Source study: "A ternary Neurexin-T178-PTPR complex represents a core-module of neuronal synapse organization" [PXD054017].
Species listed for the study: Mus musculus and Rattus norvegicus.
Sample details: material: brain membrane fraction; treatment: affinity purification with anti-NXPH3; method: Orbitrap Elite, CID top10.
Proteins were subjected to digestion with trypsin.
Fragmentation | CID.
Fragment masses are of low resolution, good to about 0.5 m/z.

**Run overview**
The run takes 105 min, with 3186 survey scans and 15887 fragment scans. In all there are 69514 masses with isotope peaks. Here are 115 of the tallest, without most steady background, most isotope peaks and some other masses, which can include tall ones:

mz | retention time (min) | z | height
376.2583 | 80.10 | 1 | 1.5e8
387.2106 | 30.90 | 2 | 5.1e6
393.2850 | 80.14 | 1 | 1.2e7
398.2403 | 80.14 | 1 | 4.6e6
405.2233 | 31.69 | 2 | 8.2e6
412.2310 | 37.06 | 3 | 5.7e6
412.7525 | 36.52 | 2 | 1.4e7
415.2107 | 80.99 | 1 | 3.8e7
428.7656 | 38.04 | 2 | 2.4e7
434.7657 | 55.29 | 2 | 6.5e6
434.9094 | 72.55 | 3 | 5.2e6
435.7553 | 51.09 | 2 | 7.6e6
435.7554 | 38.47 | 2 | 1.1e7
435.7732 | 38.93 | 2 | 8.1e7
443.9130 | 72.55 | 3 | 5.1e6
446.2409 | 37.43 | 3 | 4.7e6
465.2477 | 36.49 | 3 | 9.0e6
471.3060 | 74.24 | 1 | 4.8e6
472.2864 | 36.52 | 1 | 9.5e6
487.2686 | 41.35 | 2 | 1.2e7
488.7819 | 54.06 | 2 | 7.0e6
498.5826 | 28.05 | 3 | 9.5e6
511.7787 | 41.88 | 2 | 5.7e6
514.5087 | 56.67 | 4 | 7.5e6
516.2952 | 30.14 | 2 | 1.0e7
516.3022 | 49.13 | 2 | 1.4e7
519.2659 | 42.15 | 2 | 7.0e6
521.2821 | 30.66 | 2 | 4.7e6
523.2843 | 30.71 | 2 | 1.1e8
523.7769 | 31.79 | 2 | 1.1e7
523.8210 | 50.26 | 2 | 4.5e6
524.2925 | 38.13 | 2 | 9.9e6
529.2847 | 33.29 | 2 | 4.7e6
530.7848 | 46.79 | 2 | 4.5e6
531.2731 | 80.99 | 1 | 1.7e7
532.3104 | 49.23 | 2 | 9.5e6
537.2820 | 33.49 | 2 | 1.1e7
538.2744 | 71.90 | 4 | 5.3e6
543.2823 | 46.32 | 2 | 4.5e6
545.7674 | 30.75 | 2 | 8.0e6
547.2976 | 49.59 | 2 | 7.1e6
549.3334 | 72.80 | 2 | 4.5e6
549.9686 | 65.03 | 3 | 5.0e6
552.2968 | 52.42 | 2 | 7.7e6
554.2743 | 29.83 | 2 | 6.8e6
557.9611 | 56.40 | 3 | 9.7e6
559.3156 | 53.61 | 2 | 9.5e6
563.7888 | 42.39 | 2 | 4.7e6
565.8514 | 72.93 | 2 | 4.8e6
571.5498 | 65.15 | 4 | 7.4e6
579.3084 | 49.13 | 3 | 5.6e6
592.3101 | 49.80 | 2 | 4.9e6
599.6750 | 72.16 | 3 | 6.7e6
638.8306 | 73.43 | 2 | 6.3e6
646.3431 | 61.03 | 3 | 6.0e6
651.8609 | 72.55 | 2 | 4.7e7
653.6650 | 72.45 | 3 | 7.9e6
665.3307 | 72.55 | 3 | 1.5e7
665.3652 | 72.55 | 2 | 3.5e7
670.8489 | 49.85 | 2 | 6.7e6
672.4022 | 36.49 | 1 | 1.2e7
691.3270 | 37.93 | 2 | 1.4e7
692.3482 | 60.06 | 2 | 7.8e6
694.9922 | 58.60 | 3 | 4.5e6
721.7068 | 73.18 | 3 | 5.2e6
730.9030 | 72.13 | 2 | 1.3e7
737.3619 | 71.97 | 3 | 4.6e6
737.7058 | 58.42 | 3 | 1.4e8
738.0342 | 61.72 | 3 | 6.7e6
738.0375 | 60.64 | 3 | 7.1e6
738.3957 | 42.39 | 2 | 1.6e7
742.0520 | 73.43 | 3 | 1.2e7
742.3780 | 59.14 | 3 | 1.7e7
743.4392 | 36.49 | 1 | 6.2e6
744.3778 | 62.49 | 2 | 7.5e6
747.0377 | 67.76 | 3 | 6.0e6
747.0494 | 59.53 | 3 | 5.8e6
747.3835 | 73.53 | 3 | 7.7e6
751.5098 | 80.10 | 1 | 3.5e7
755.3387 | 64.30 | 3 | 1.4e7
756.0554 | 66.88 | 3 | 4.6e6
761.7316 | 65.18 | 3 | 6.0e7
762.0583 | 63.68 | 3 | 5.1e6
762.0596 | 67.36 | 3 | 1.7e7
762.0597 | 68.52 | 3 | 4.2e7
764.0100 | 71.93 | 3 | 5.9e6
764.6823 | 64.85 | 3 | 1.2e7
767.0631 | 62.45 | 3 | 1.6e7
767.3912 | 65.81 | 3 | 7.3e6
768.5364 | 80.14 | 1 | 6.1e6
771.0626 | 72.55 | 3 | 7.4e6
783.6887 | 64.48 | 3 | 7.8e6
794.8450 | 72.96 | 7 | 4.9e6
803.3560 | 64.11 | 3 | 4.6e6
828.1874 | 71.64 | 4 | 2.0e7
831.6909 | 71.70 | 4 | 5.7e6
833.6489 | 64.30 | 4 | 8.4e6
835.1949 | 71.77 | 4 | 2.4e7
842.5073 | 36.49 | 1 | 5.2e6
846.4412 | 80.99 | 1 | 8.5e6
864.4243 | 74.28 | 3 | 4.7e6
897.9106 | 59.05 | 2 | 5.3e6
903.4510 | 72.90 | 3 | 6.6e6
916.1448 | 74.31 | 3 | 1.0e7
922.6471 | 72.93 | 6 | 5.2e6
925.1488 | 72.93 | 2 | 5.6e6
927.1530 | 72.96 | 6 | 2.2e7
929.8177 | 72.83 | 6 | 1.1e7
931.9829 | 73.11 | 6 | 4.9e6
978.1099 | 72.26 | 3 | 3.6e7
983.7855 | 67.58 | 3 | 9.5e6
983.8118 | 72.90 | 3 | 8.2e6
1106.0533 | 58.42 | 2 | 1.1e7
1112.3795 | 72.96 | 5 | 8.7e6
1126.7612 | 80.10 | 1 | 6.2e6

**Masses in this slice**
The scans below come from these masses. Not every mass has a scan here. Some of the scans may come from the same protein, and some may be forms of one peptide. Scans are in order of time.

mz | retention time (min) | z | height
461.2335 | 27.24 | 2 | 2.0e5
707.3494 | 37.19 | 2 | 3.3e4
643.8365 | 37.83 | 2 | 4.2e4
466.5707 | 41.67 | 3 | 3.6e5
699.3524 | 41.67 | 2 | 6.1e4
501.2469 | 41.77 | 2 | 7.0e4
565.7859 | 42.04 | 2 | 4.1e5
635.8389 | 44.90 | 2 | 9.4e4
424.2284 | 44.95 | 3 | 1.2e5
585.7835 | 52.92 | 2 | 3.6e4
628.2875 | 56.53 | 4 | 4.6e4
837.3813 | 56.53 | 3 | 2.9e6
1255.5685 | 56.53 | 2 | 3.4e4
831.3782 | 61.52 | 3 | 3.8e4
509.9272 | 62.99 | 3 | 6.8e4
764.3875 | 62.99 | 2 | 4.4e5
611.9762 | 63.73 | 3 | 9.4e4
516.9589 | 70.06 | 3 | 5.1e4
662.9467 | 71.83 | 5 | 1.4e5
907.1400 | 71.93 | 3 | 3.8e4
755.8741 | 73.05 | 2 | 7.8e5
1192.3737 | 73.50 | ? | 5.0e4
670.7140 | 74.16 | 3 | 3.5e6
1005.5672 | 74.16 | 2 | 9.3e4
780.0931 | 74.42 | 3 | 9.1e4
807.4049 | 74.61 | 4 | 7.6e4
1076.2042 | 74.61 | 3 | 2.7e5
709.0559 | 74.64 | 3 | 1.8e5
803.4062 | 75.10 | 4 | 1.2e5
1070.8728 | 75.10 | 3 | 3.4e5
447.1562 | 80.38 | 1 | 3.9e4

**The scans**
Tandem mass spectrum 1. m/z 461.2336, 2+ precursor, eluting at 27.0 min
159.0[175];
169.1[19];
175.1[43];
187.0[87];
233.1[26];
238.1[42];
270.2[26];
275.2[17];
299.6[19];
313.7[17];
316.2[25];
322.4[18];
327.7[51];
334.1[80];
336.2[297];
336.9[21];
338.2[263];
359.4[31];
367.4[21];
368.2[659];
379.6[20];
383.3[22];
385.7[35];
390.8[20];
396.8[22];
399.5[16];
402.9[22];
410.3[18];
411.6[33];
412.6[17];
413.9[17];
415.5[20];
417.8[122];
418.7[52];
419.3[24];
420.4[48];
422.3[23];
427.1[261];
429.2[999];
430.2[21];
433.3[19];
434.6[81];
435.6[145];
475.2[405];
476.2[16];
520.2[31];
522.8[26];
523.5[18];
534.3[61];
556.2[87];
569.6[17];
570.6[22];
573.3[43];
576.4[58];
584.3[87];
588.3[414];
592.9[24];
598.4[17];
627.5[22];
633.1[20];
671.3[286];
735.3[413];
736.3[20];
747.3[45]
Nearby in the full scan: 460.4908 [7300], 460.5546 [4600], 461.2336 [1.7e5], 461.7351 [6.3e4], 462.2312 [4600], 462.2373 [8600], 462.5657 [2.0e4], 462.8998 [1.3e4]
Best hit: SVM[Oxidation]LHYR 0.99
Peak labels:
a(2)	159.0
y(1)	175.1
b(2)	187.0
b(3)-H2O	316.2
b(3)	334.1
y(2)	338.2
y(5) 2+	368.2
y(6) 2+	417.8
b(4)-H2O	429.2
b(4)-H2O iso1	430.2
y(3)	475.2
y(3) iso1	476.2
b(5)	584.3
y(4)	588.3
y(5)	735.3
y(5) iso1	736.3
b(6)	747.3

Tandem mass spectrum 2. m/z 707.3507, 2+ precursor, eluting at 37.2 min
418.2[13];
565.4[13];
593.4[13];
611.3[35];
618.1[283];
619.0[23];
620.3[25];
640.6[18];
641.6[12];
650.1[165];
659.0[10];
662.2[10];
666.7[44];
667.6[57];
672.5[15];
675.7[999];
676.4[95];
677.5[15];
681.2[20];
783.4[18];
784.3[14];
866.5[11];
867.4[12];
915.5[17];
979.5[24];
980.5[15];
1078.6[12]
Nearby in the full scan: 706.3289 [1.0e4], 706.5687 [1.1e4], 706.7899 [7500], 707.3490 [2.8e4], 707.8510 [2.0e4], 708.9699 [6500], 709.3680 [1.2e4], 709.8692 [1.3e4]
Best hit: DRVLM[Oxidation]YGQPYR 0.90
Peak labels:
b(10)-H2O 2+	611.3
y(5)	620.3
y(10) 2+	650.1
b(8)	979.5
b(8) iso1	980.5

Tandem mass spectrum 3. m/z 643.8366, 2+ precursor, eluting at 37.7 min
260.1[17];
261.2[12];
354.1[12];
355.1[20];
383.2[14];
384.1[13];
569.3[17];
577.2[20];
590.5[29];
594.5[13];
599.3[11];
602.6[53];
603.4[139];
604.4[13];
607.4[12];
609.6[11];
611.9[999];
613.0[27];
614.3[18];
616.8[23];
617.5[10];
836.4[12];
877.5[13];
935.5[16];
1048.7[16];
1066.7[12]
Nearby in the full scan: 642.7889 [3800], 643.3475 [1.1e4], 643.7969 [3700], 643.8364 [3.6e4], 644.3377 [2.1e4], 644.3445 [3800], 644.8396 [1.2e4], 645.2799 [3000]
Best hit: RIQM[Oxidation]YGAYLR 0.90
Peak labels: no ion series assigned

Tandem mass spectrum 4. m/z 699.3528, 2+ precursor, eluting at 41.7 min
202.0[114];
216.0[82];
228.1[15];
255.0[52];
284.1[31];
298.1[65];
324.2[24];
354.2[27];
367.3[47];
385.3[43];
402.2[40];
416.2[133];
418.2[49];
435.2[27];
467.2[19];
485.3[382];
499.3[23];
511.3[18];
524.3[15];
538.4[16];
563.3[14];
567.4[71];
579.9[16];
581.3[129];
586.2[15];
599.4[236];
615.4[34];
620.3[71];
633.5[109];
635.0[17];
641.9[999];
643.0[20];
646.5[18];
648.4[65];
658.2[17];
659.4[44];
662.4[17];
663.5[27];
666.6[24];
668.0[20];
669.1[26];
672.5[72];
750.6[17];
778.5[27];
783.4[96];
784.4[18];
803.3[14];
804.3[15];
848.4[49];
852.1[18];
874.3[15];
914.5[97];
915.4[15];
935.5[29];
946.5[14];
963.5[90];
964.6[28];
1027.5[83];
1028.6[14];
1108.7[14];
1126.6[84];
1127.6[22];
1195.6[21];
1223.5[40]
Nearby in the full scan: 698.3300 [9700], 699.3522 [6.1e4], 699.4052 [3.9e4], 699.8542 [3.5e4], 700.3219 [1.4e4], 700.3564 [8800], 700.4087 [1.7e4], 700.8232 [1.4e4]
Relative to scan 2, this peptide measures about 16.00 Da lighter. The peaks in common include that scan's y(5). Shifted by that mass, divided by the ion's charge: that scan's b(8) to 963.5, y(10) 2+ to 641.9.
Best hit: DRVLMYGQPYR 0.99
Peak labels:
b(2)-NH3	255.0
b(3)-NH3	354.2
y(3)	435.2
y(4)	563.3
b(5)	615.4
y(5)	620.3
y(10) 2+	641.9
b(6)	778.5
y(6)	783.4
y(6) iso1	784.4
y(7)	914.5
y(7) iso1	915.4
a(8)	935.5
b(8)	963.5
b(8) iso1	964.6
y(8)	1027.5
y(8) iso1	1028.6
y(9)	1126.6
y(9) iso1	1127.6
a(10)	1195.6
b(10)	1223.5

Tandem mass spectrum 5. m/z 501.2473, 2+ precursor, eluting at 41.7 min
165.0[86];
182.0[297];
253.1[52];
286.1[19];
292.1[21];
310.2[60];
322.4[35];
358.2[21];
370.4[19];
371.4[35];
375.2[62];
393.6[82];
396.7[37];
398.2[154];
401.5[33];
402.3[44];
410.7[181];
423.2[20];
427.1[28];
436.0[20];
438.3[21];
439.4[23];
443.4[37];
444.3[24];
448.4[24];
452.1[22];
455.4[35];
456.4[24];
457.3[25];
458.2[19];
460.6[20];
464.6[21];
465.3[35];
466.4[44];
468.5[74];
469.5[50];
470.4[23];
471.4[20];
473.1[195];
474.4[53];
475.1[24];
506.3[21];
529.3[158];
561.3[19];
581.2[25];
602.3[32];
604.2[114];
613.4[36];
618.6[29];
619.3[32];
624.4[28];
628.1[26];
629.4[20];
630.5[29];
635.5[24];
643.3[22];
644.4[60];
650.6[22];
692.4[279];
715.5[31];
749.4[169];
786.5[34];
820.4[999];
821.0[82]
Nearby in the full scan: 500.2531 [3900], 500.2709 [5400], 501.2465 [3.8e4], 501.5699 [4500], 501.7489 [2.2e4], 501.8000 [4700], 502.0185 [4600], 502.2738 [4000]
Best hit: RIQMYGAY 0.99
Peak labels:
y(1)-NH3	165.0
y(1)	182.0
y(3)-H2O	292.1
y(3)	310.2
a(3)	370.4
b(3)	398.2
b(7) 2+	410.7
y(4)	473.1
b(4)	529.3
y(5)	604.2
b(5)	692.4
b(6)	749.4
b(7)	820.4

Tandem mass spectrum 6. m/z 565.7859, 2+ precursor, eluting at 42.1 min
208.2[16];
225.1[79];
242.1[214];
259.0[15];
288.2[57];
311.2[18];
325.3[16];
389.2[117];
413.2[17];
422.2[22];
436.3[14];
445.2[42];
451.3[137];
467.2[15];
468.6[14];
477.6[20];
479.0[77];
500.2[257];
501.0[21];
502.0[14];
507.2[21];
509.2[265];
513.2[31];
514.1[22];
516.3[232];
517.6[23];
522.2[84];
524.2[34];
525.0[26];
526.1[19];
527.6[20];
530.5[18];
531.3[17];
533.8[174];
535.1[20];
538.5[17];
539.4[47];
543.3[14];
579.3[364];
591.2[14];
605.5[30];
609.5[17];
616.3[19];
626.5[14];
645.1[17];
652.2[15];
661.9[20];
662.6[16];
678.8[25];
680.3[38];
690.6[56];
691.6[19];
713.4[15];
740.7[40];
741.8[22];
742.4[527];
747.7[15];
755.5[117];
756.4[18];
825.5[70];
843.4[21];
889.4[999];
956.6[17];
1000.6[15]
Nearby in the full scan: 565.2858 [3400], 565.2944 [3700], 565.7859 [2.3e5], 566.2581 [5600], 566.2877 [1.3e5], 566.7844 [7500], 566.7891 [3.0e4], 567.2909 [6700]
Best hit: IQM[Oxidation]YGAYLR 0.99
Peak labels:
b(2)-NH3	225.1
b(2)	242.1
y(2)	288.2
b(3)	389.2
y(7) 2+	445.2
y(3)	451.3
y(8) 2+	509.2
y(4)	522.2
a(4)	524.2
y(5)	579.3
b(6)	680.3
y(6)	742.4
b(7)	843.4
y(7)	889.4

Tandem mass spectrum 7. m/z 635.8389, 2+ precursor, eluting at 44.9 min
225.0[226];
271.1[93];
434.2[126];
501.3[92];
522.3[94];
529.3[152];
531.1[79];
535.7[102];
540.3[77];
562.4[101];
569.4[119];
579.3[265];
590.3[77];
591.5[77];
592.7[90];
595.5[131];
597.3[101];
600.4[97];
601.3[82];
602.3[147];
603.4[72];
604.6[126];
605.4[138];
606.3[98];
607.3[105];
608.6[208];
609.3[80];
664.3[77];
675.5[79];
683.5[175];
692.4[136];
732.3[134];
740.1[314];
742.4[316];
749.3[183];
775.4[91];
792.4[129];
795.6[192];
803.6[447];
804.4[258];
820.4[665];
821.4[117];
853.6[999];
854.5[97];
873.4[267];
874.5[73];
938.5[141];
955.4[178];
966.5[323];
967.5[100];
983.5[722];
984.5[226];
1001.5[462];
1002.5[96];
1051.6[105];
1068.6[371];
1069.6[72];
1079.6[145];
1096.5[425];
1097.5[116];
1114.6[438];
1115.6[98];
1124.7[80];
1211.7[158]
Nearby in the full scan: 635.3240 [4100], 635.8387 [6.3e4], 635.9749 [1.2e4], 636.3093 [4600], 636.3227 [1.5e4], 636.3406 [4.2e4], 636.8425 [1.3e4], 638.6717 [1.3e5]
Relative to scan 5, this peptide measures about 269.18 Da heavier. The peaks in common include that scan's b(4), b(5), b(6) and b(7). Moved by the same mass: that scan's y(3) to 579.3 (y(5) here), y(4) to 742.4 (y(6) here), y(5) to 873.4 (y(7) here).
Best hit: RIQMYGAYLR 0.99
Peak labels:
y(3)-NH3	434.2
a(4) or y(8) 2+	501.3
y(4)	522.3
b(4)	529.3
y(5)	579.3
a(5)	664.3
b(5)-NH3	675.5
b(5)	692.4
b(6)-NH3	732.3
y(6)	742.4
b(6)	749.3
b(7)	820.4
b(7) iso1	821.4
y(7)	873.4
y(7) iso1	874.5
a(8)	955.4
b(8)-NH3	966.5
b(8)-NH3 iso1	967.5
b(8)	983.5
y(8)	1001.5
y(8) iso1	1002.5
b(9)	1096.5
y(9)	1114.6
y(9) iso1	1115.6

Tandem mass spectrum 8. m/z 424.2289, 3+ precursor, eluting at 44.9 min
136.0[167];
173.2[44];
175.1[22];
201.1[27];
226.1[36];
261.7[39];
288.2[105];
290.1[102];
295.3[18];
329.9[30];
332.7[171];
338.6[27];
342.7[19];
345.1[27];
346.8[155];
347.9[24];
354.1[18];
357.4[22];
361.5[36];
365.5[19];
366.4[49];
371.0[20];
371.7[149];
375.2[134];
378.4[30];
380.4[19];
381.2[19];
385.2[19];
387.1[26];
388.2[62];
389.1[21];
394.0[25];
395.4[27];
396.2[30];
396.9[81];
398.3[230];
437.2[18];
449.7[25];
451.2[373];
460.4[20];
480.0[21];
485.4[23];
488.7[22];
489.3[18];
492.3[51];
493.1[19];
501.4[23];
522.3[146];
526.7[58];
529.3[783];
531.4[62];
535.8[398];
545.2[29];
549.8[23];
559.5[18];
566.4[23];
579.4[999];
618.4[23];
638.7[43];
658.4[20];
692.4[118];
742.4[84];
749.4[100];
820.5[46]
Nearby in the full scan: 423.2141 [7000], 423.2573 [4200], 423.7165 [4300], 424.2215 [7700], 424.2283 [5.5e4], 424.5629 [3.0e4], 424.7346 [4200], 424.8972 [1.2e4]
The same neutral mass as scan 7, at another charge and at about the same time. The peaks in common include that scan's b(4), b(5), b(6), b(7), y(4), y(5) and y(6).
Best hit: RIQMYGAYLR 0.99
Peak labels:
Y immonium	136.0
y(1)	175.1
y(3) 2+	226.1
y(2)	288.2
y(5) 2+	290.1
b(5) 2+	346.8
y(6) 2+	371.7
b(6) 2+	375.2
b(3)	398.3
y(3)	451.2
y(4)	522.3
b(4)	529.3
y(5)	579.4
b(5)	692.4
y(6)	742.4
b(6)	749.4
b(7)	820.5

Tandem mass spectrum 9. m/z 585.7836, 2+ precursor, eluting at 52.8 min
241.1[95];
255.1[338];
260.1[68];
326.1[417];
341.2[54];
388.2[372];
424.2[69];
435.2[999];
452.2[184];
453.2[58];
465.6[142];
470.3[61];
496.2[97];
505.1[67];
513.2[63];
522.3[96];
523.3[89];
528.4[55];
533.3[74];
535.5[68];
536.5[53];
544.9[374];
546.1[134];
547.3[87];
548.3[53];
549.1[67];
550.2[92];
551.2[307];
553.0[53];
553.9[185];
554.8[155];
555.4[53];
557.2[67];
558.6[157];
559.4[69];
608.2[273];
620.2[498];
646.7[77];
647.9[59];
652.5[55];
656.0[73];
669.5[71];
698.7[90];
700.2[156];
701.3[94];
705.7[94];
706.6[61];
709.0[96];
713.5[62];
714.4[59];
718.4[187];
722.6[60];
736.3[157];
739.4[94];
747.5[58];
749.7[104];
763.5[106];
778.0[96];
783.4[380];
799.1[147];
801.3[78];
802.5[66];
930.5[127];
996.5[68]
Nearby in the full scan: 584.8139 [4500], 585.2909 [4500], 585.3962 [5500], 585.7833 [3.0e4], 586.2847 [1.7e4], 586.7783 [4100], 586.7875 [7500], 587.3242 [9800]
Against scan 4, the neutral mass is about 227.14 Da lighter. The peaks in common include scan 4's y(3), y(5) and y(6). Shifted by that mass: scan 4's b(5) to 388.2 (b(3) here), b(6) to 551.2 (b(4) here), b(8) to 736.3 (b(6) here), b(10) to 996.5 (b(8) here).
Best hit: [Formyl]-VLM[Oxidation]YGQPYR 0.90
Peak labels:
b(2)	241.1
b(3)	388.2
y(3)	435.2
y(7) 2+	465.6
y(8) 2+	522.3
b(4)-H2O	533.3
b(4)	551.2
b(5)	608.2
y(5)	620.2
b(6)-H2O	718.4
b(6)	736.3
y(6)	783.4
y(7)	930.5
b(8)	996.5

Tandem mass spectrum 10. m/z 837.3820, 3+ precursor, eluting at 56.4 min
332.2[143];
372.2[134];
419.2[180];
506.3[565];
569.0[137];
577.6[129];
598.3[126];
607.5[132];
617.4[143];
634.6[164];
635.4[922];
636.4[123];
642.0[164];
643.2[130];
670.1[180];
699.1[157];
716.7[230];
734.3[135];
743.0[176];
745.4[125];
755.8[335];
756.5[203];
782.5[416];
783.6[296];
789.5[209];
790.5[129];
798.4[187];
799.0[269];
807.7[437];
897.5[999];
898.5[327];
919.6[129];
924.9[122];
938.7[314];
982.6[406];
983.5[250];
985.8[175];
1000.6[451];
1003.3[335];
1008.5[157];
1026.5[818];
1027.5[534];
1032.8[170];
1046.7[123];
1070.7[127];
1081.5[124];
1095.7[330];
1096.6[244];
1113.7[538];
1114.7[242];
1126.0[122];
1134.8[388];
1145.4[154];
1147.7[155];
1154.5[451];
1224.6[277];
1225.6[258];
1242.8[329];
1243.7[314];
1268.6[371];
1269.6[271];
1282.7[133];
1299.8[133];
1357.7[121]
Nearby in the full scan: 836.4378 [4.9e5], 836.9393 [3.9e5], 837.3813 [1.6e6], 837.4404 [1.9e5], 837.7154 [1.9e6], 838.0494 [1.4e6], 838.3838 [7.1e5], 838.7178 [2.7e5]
Best hit: EIETYHNLLEGGQEDFESSGAGK 0.99
Peak labels:
y(4)	332.2
b(3)	372.2
y(5)	419.2
y(6)	506.3
y(7)	635.4
b(12)-H2O 2+	670.1
b(13) 2+	743.0
a(6)	745.4
y(15) 2+	755.8
y(8)	782.5
b(14) 2+	807.7
y(9)	897.5
y(9) iso1	898.5
b(16) 2+	938.7
b(8)-H2O	982.6
b(8)	1000.6
b(17) 2+	1003.3
y(10)-H2O	1008.5
y(10)	1026.5
y(10) iso1	1027.5
b(18) 2+	1046.7
b(9)-H2O	1095.7
b(9)	1113.7
b(9) iso1	1114.7
y(21) 2+	1134.8
y(11) or b(21) 2+	1154.5
b(10)-H2O	1224.6
b(10)	1242.8
b(10) iso1	1243.7
y(13)	1268.6
y(13) iso1	1269.6
b(11)-NH3	1282.7
b(11)	1299.8

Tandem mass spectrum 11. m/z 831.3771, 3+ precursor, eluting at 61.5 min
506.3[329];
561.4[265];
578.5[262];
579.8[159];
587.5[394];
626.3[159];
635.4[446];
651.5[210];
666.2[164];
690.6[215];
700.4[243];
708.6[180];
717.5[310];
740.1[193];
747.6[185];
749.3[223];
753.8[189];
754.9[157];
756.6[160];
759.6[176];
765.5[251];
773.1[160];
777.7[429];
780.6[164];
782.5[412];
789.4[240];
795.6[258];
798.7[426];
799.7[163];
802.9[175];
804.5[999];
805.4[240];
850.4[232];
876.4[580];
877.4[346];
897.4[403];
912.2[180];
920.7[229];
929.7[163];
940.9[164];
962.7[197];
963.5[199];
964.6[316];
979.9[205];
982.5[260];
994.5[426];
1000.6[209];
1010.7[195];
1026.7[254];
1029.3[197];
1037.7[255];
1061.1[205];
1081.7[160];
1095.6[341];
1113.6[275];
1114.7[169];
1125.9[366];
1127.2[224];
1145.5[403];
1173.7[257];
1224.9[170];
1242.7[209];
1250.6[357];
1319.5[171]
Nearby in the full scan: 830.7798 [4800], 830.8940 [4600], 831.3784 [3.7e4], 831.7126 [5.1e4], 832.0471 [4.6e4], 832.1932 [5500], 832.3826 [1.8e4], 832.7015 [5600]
Best hit: EIETYHNLLEGGQE[Dehydrated]DFESSGAGK 0.45; alternatively EIETYHNLLE[Dehydrated]GGQEDFESSGAGK 0.30; alternatively something else 0.25
The fragments leave the site open.
Peak labels, assuming the first:
y(6)	506.3
y(7)	635.4
y(14) 2+	690.6
y(8)	782.5
b(14) 2+	798.7
y(9)	897.4
b(16) 2+	929.7
b(8)-H2O	982.5
b(8)	1000.6
y(19) 2+	1010.7
b(18) 2+	1037.7
y(20) 2+	1061.1
b(9)-H2O	1095.6
b(9)	1113.6
b(9) iso1	1114.7
y(21) 2+	1125.9
b(21) 2+	1145.5
b(10)	1242.7
y(13)	1250.6

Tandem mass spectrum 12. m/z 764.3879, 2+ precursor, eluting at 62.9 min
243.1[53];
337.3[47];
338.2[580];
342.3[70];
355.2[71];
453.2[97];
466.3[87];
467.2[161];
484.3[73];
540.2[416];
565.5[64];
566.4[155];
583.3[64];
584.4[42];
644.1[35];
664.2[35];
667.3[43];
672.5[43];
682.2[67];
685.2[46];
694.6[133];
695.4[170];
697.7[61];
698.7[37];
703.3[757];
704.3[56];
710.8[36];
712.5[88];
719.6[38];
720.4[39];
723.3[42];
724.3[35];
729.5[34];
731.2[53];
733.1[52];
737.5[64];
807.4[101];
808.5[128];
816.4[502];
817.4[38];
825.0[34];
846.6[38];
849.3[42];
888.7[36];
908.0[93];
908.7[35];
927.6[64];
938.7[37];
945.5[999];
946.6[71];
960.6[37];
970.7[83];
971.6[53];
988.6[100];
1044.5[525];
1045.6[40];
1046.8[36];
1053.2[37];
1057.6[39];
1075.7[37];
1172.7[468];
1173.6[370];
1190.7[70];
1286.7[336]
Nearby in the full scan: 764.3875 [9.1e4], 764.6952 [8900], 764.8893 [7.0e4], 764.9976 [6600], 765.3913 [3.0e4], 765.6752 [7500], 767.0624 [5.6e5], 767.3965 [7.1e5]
Best hit: QLLEVELYSDYR 0.99
Peak labels:
b(3)-H2O	337.3
y(2)	338.2
b(3)	355.2
y(3)	453.2
b(4)-H2O	466.3
b(4)-NH3	467.2
b(4)	484.3
y(4)	540.2
b(5)-H2O	565.5
b(5)-NH3	566.4
b(5)	583.3
b(6)-H2O	694.6
b(6)-NH3	695.4
y(5)	703.3
y(5) iso1	704.3
b(6)	712.5
b(7)-H2O	807.4
b(7)-NH3	808.5
y(6)	816.4
y(6) iso1	817.4
y(7)	945.5
y(7) iso1	946.6
a(8)	960.6
b(8)-H2O	970.7
b(8)	988.6
y(8)	1044.5
y(8) iso1	1045.6
b(9)-H2O	1057.6
b(9)	1075.7
b(10)-H2O	1172.7
y(9)	1173.6
b(10)	1190.7
y(10)	1286.7

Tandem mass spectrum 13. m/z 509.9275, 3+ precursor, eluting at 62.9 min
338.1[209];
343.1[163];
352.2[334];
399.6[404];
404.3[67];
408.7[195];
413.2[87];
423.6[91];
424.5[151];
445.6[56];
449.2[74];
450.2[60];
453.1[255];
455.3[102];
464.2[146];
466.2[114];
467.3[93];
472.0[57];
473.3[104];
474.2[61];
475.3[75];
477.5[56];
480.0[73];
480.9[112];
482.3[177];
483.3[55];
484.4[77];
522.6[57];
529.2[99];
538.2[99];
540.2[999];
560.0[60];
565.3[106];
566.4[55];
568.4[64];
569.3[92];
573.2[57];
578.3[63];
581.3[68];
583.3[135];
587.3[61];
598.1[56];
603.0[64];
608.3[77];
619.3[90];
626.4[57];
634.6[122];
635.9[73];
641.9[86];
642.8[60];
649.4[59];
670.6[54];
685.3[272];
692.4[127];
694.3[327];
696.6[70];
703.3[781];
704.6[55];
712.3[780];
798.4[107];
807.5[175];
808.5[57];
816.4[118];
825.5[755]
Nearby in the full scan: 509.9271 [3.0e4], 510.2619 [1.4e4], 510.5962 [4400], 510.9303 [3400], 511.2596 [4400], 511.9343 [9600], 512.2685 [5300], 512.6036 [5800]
The same neutral mass as scan 12, in a different charge state and at about the same time. The peaks in common include scan 12's b(4), b(5), b(6), y(2), y(3), y(4), y(5) and y(6).
Best hit: QLLEVELYSDYR 0.99
Peak labels:
y(2)	338.1
y(5) 2+	352.2
y(6) 2+	408.7
b(7) 2+	413.2
y(3)	453.1
b(4)-H2O	466.2
y(7) 2+	473.3
b(4)	484.4
b(9) 2+	538.2
y(4)	540.2
b(5)-H2O	565.3
b(5)	583.3
y(5)-H2O	685.3
b(6)-H2O	694.3
y(5)	703.3
b(6)	712.3
y(6)-H2O	798.4
y(6)	816.4
b(7)	825.5

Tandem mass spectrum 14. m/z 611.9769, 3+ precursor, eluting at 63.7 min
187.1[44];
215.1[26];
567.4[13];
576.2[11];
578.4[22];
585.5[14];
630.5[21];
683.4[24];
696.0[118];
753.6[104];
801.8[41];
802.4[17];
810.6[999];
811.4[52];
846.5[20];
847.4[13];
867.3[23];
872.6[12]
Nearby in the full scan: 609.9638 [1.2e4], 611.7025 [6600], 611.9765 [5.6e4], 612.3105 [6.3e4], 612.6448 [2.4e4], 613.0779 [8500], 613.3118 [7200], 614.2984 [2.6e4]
Best hit: TLNDMRQEYE[Dehydrated]QLIAK 0.75; alternatively TLNDMRQE[Dehydrated]YEQLIAK 0.05; alternatively something else 0.20
The fragments leave the site open.
Peak labels, assuming the first:
a(2)	187.1
b(2)	215.1
y(14) 3+	578.4
y(10) 2+	630.5
y(6)	683.4
y(11) 2+ or b(11) 2+	696.0
y(12) 2+	753.6
y(13) 2+	810.6
y(7)	846.5
y(7) iso1	847.4
y(14) 2+	867.3

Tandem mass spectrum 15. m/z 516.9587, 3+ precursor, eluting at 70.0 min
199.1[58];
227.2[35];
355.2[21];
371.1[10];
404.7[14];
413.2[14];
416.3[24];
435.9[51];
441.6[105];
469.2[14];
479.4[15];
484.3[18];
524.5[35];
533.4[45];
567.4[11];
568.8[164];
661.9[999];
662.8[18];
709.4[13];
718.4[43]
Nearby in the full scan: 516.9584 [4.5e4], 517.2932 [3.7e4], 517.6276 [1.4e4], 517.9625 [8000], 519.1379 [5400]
Best hit: LLWAQEVGHVLAGR 0.99
Peak labels:
a(2)	199.1
b(2)	227.2
y(7) 2+	355.2
y(4)	416.3
y(12) 3+	441.6
b(4)	484.3
y(10) 2+	533.4
y(11) 2+	568.8
y(12) 2+	661.9
y(7)	709.4
y(13) 2+	718.4

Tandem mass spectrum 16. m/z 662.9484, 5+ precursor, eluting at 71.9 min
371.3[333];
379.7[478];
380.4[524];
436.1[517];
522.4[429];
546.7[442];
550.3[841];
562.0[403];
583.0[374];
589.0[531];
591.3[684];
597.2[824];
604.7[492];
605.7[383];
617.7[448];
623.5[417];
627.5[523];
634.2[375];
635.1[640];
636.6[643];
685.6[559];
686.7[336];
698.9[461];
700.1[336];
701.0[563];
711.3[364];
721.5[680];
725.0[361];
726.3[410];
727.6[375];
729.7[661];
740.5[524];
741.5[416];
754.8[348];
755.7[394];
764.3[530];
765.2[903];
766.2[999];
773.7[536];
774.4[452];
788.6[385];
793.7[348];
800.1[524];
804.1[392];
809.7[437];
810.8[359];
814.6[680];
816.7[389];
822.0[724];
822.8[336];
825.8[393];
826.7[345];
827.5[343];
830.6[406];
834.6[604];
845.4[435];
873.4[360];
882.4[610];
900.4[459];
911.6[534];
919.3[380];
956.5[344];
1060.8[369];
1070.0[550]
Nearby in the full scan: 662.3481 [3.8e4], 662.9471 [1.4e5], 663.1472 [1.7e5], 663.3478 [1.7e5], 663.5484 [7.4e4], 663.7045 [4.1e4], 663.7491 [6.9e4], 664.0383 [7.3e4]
Best hit: IITHPNFN[Deamidated]GNTLDNDIMLIKLSSPATLNSR 0.50; alternatively IITHPN[Deamidated]FNGNTLDNDIMLIKLSSPATLNSR 0.10; alternatively IITHPNFNGN[Deamidated]TLDNDIMLIKLSSPATLNSR 0.10; alternatively something else 0.30
The fragments leave the site open.
Peak labels, assuming the first:
b(15) 2+	834.6
y(8)	845.4
b(17) 2+	956.5

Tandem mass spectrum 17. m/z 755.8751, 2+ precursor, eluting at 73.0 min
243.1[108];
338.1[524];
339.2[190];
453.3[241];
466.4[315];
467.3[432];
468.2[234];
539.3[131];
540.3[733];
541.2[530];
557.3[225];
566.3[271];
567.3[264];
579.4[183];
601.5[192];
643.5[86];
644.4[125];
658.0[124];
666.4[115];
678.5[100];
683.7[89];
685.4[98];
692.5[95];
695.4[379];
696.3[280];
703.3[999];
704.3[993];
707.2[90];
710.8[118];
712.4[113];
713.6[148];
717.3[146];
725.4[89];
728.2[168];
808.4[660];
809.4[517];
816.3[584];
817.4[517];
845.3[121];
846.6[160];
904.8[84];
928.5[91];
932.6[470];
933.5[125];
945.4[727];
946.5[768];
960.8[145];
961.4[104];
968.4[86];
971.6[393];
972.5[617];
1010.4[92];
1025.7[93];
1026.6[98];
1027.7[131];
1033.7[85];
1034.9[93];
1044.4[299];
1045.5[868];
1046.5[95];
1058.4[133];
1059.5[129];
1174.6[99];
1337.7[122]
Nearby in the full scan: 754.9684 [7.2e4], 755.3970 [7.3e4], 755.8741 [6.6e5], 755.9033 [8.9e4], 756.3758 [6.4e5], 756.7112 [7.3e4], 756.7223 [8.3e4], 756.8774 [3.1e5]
Compared with scan 13, the neutral mass is about 17.03 Da lighter. Shared peaks include that scan's y(3), y(4), y(5) and y(6). Shifted by that mass: that scan's b(4) to 467.3, b(5) to 566.3, b(6) to 695.4, b(7) to 808.4.
Best hit: [Gln->pyro-Glu]-QLLEVELYSDYR 0.99
Peak labels:
y(2) or b(3)	338.1
y(3)	453.3
b(4)	467.3
y(4)	540.3
b(5)	566.3
y(5)-H2O	685.4
b(6)	695.4
y(5)	703.3
b(7)	808.4
y(6)	816.3
y(7)	945.4
b(8)	971.6
y(8)	1044.4

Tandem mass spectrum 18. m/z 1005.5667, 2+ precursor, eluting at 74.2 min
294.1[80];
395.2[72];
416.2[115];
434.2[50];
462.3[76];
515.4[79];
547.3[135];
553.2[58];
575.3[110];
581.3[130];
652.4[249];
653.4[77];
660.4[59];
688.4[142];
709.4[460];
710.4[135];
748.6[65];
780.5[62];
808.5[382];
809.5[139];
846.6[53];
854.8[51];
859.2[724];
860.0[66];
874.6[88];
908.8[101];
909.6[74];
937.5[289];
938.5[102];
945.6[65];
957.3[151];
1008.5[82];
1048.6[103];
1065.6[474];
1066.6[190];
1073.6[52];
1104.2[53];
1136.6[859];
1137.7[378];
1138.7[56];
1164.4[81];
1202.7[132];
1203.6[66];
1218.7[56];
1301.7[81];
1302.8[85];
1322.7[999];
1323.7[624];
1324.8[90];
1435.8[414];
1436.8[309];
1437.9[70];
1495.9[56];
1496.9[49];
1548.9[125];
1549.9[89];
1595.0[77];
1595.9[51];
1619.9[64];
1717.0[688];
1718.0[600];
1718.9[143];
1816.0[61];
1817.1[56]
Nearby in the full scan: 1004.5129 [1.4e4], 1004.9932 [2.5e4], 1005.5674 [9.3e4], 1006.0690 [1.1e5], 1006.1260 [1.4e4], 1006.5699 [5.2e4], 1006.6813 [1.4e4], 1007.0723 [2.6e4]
Relative to scan 15, the neutral mass is about 461.26 Da heavier. The peaks in common include scan 15's y(4) and y(7). Moved by the same mass: scan 15's b(2) to 688.4 (b(7) here), b(4) to 945.6 (b(9) here).
Best hit: PPVPALLWAQEVGHVLAGR 0.99
Peak labels:
b(3)	294.1
y(4)	416.2
a(5)	434.2
b(5)	462.3
y(5)	515.4
a(6)	547.3
b(6)	575.3
y(6)	652.4
y(6) iso1	653.4
a(7)	660.4
b(7)	688.4
y(7)	709.4
y(7) iso1	710.4
b(14) 2+	748.6
y(8)	808.5
y(8) iso1	809.5
a(8)	846.6
y(16) 2+	859.2
b(8)	874.6
y(17) 2+	908.8
y(9)	937.5
y(9) iso1	938.5
b(9)	945.6
y(18) 2+	957.3
y(10)-NH3	1048.6
y(10)	1065.6
y(10) iso1	1066.6
b(10)	1073.6
y(11)	1136.6
y(11) iso1	1137.7
b(11)	1202.7
b(11) iso1	1203.6
b(12)	1301.7
y(12)	1322.7
y(12) iso1	1323.7
y(13)	1435.8
y(13) iso1	1436.8
b(14)	1495.9
b(14) iso1	1496.9
y(14)	1548.9
y(14) iso1	1549.9
b(15)	1595.0
b(15) iso1	1595.9
y(15)	1619.9
y(16)	1717.0
y(16) iso1	1718.0
y(17)	1816.0
y(17) iso1	1817.1

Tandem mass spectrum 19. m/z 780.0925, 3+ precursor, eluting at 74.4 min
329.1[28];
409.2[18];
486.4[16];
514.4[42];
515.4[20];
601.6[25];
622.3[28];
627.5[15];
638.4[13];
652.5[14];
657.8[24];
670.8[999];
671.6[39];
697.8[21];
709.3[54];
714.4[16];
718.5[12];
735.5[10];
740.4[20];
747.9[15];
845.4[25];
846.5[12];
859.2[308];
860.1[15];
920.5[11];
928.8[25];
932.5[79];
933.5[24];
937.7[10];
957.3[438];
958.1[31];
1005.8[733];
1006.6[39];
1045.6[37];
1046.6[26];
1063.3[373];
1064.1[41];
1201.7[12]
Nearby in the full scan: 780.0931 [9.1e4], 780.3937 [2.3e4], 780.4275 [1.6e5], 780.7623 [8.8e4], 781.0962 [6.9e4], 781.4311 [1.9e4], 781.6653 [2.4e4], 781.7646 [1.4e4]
Compared with scan 18, this peptide measures about 328.14 Da heavier. Recurring here: scan 18's y(16) 2+ and y(18) 2+. Moved by the same mass: scan 18's b(3) to 622.3 (b(6) here).
Best hit: VNDPPVPALLWAQEVGHVLAGR 0.90
Peak labels:
b(3)	329.1
b(6)	622.3
y(19) 3+	670.8
y(16) 2+	859.2
y(18) 2+	957.3
y(19) 2+	1005.8
y(20) 2+	1063.3

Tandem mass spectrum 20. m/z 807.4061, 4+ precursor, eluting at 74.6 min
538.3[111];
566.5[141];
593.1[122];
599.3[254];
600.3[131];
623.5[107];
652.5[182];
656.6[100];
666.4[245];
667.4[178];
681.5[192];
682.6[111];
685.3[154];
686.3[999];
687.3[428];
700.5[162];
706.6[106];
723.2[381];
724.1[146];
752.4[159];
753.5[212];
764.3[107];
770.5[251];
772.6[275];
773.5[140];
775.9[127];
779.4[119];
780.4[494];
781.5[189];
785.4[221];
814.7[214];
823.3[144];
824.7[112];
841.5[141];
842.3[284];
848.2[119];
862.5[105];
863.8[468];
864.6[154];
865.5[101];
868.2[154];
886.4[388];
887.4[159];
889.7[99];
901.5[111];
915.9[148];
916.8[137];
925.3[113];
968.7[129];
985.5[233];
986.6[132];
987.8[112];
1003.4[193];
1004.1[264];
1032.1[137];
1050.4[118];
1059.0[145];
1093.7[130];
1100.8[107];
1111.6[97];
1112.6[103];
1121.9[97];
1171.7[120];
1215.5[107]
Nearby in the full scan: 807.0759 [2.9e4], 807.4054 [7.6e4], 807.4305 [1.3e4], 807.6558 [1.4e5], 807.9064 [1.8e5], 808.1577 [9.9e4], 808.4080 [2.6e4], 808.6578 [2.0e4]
Best hit: VTLELELPESPVNQDLGM[Oxidation]FLVTVSC[Carbamidomethyl]YTR 0.90
Peak labels:
y(4)	599.3
y(4) iso1	600.3
y(5)	686.3
y(5) iso1	687.3
b(7)-H2O	780.4
b(7)-H2O iso1	781.5
y(6)	785.4
y(7)	886.4
y(7) iso1	887.4
b(16) 2+	889.7
y(8)	985.5
y(8) iso1	986.6
b(10)	1111.6

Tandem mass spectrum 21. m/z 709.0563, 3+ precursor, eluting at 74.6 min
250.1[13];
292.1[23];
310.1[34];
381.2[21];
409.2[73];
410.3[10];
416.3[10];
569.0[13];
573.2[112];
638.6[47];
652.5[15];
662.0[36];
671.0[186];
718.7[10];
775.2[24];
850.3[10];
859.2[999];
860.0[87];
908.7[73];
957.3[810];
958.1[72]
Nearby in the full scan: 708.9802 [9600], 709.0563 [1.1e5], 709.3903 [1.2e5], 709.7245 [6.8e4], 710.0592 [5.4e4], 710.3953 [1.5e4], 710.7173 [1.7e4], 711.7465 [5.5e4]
Relative to scan 18, this peptide measures about 115.03 Da heavier. The peaks in common include scan 18's y(4), y(6), y(16) 2+, y(17) 2+ and y(18) 2+. Shifted by that mass: scan 18's b(3) to 409.2 (b(4) here).
Best hit: DPPVPALLWAQEVGHVLAGR 0.90
Peak labels:
b(3)-H2O	292.1
b(3)	310.1
a(4)	381.2
b(4)	409.2
b(4) iso1	410.3
y(4)	416.3
y(16) 3+	573.2
y(18) 3+	638.6
y(6)	652.5
y(12) 2+	662.0
y(19) 3+	671.0
y(14) 2+	775.2
y(16) 2+	859.2
y(17) 2+	908.7
y(18) 2+	957.3

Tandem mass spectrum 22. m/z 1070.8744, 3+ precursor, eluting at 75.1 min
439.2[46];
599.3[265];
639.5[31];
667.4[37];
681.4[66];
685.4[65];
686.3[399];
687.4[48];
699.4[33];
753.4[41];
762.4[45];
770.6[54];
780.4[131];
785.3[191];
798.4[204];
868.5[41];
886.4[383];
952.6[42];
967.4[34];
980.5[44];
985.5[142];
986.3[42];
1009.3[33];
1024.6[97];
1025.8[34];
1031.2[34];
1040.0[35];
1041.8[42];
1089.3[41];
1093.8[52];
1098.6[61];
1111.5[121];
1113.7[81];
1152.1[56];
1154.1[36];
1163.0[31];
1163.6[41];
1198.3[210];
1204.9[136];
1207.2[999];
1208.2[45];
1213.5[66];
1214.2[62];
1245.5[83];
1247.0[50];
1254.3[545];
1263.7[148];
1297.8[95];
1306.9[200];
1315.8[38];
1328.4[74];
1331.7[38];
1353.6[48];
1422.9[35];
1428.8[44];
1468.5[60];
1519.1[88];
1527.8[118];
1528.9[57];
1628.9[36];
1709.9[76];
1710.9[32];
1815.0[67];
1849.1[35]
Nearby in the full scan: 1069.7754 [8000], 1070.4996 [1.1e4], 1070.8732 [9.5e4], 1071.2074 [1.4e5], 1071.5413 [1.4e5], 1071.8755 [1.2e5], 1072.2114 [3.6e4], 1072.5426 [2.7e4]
Compared with scan 20, this peptide measures about 15.99 Da lighter. Shared peaks include that scan's b(10), y(4), y(5), y(6), y(7) and y(8).
Best hit: VTLELELPESPVNQDLGMFLVTVSC[Carbamidomethyl]YTR 0.99
Peak labels:
y(3)	439.2
y(4)	599.3
b(6)-H2O	667.4
b(6)	685.4
y(5)	686.3
y(5) iso1	687.4
b(7)-H2O	780.4
y(6)	785.3
b(7)	798.4
y(7)	886.4
y(16) 2+	952.6
y(8)-H2O	967.4
y(8)	985.5
y(8) iso1	986.3
b(9)	1024.6
b(9) iso1	1025.8
y(9)	1098.6
b(10)	1111.5
b(20) 2+	1113.7
b(21)-H2O 2+	1154.1
y(21)-H2O 2+	1198.3
b(22)-H2O 2+	1204.9
y(21) 2+	1207.2
y(10)	1245.5
b(23)-H2O 2+	1254.3
b(24)-H2O 2+	1297.8
b(24) 2+	1306.9
y(23) 2+	1328.4
b(27) 2+	1519.1

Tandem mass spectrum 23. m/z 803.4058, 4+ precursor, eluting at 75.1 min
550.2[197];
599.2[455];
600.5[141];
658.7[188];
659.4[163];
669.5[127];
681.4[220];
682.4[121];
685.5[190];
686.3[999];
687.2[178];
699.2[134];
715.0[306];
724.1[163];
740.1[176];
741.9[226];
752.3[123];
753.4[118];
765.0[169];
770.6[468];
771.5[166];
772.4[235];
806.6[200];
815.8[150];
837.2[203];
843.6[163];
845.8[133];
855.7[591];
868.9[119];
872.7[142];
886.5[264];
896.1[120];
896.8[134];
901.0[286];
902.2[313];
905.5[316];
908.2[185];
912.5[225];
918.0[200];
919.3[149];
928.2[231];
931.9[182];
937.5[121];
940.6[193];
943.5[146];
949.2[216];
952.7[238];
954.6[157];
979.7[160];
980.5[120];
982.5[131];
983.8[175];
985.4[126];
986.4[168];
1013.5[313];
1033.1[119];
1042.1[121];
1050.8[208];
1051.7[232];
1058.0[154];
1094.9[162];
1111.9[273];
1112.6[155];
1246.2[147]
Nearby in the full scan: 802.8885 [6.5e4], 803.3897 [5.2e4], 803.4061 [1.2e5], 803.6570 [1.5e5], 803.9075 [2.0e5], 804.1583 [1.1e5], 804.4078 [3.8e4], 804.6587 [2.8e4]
Same neutral mass as scan 22, at another charge and at about the same time. Shared peaks include scan 22's b(6), y(4), y(5), y(7), y(8) and y(16) 2+.
Best hit: VTLELELPESPVNQDLGMFLVTVSC[Carbamidomethyl]YTR 0.90
Peak labels:
y(4)	599.2
b(6)	685.5
y(5)	686.3
y(5) iso1	687.2
y(7)	886.5
b(17) 2+	918.0
y(16) 2+	952.7
b(18) 2+	983.8
y(8)	985.4
y(18) 2+	1050.8

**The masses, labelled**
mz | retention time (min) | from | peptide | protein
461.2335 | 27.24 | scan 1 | SVM[Oxidation]LHYR | Bscl2
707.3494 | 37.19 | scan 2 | DRVLM[Oxidation]YGQPYR | Bscl2
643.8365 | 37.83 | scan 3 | RIQM[Oxidation]YGAYLR | Bscl2
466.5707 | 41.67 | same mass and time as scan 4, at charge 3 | DRVLMYGQPYR | Bscl2
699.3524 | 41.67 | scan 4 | DRVLMYGQPYR | Bscl2
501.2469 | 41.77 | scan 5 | RIQMYGAY | Bscl2
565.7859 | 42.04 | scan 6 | IQM[Oxidation]YGAYLR | Bscl2
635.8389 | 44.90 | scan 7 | RIQMYGAYLR | Bscl2
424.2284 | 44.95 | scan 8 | RIQMYGAYLR | Bscl2
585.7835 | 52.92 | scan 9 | [Formyl]-VLM[Oxidation]YGQPYR | Bscl2
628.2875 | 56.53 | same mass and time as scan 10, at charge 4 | EIETYHNLLEGGQEDFESSGAGK | KRT9 of Homo sapiens (or a close relative), a contaminant
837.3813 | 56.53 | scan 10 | EIETYHNLLEGGQEDFESSGAGK | KRT9 of Homo sapiens (or a close relative), a contaminant
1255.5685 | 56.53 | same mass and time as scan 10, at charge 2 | EIETYHNLLEGGQEDFESSGAGK | KRT9 of Homo sapiens (or a close relative), a contaminant
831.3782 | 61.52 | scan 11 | EIETYHNLLEGGQE[Dehydrated]DFESSGAGK (only a guess) | KRT9 of Homo sapiens (or a close relative), a contaminant, if the peptide is right
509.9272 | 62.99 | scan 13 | QLLEVELYSDYR | Bscl2
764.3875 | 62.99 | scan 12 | QLLEVELYSDYR | Bscl2
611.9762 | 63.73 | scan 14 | TLNDMRQEYE[Dehydrated]QLIAK (uncertain) | KRT9 of Homo sapiens (or a close relative), a contaminant, if the peptide is right
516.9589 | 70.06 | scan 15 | LLWAQEVGHVLAGR | Bscl2
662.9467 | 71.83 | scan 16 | IITHPNFN[Deamidated]GNTLDNDIMLIKLSSPATLNSR (uncertain) | Trypsin (P00761) of Sus scrofa, a contaminant, if the peptide is right
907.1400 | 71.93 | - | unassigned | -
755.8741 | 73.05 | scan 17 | [Gln->pyro-Glu]-QLLEVELYSDYR | Bscl2
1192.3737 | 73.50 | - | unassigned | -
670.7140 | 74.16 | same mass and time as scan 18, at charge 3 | PPVPALLWAQEVGHVLAGR | Bscl2
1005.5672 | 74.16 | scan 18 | PPVPALLWAQEVGHVLAGR | Bscl2
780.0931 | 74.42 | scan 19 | VNDPPVPALLWAQEVGHVLAGR | Bscl2
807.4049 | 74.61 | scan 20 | VTLELELPESPVNQDLGM[Oxidation]FLVTVSC[Carbamidomethyl]YTR | Bscl2
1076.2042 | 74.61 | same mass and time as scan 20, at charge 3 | VTLELELPESPVNQDLGM[Oxidation]FLVTVSC[Carbamidomethyl]YTR | Bscl2
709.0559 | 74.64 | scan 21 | DPPVPALLWAQEVGHVLAGR | Bscl2
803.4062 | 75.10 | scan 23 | VTLELELPESPVNQDLGMFLVTVSC[Carbamidomethyl]YTR | Bscl2
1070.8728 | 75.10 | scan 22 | VTLELELPESPVNQDLGMFLVTVSC[Carbamidomethyl]YTR | Bscl2
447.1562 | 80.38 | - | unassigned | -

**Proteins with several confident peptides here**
- Scans 1, 2, 3, 4, 5, 6, 7, 8, 9, 12, 13, 15, 17, 18, 19, 20, 21, 22 and 23: 12 peptides of Seipin (Bscl2, Q9Z2E9). These scans cover residues 2-23, 97-135, 146-152, 177-188 and 206-215 of its 383 residues.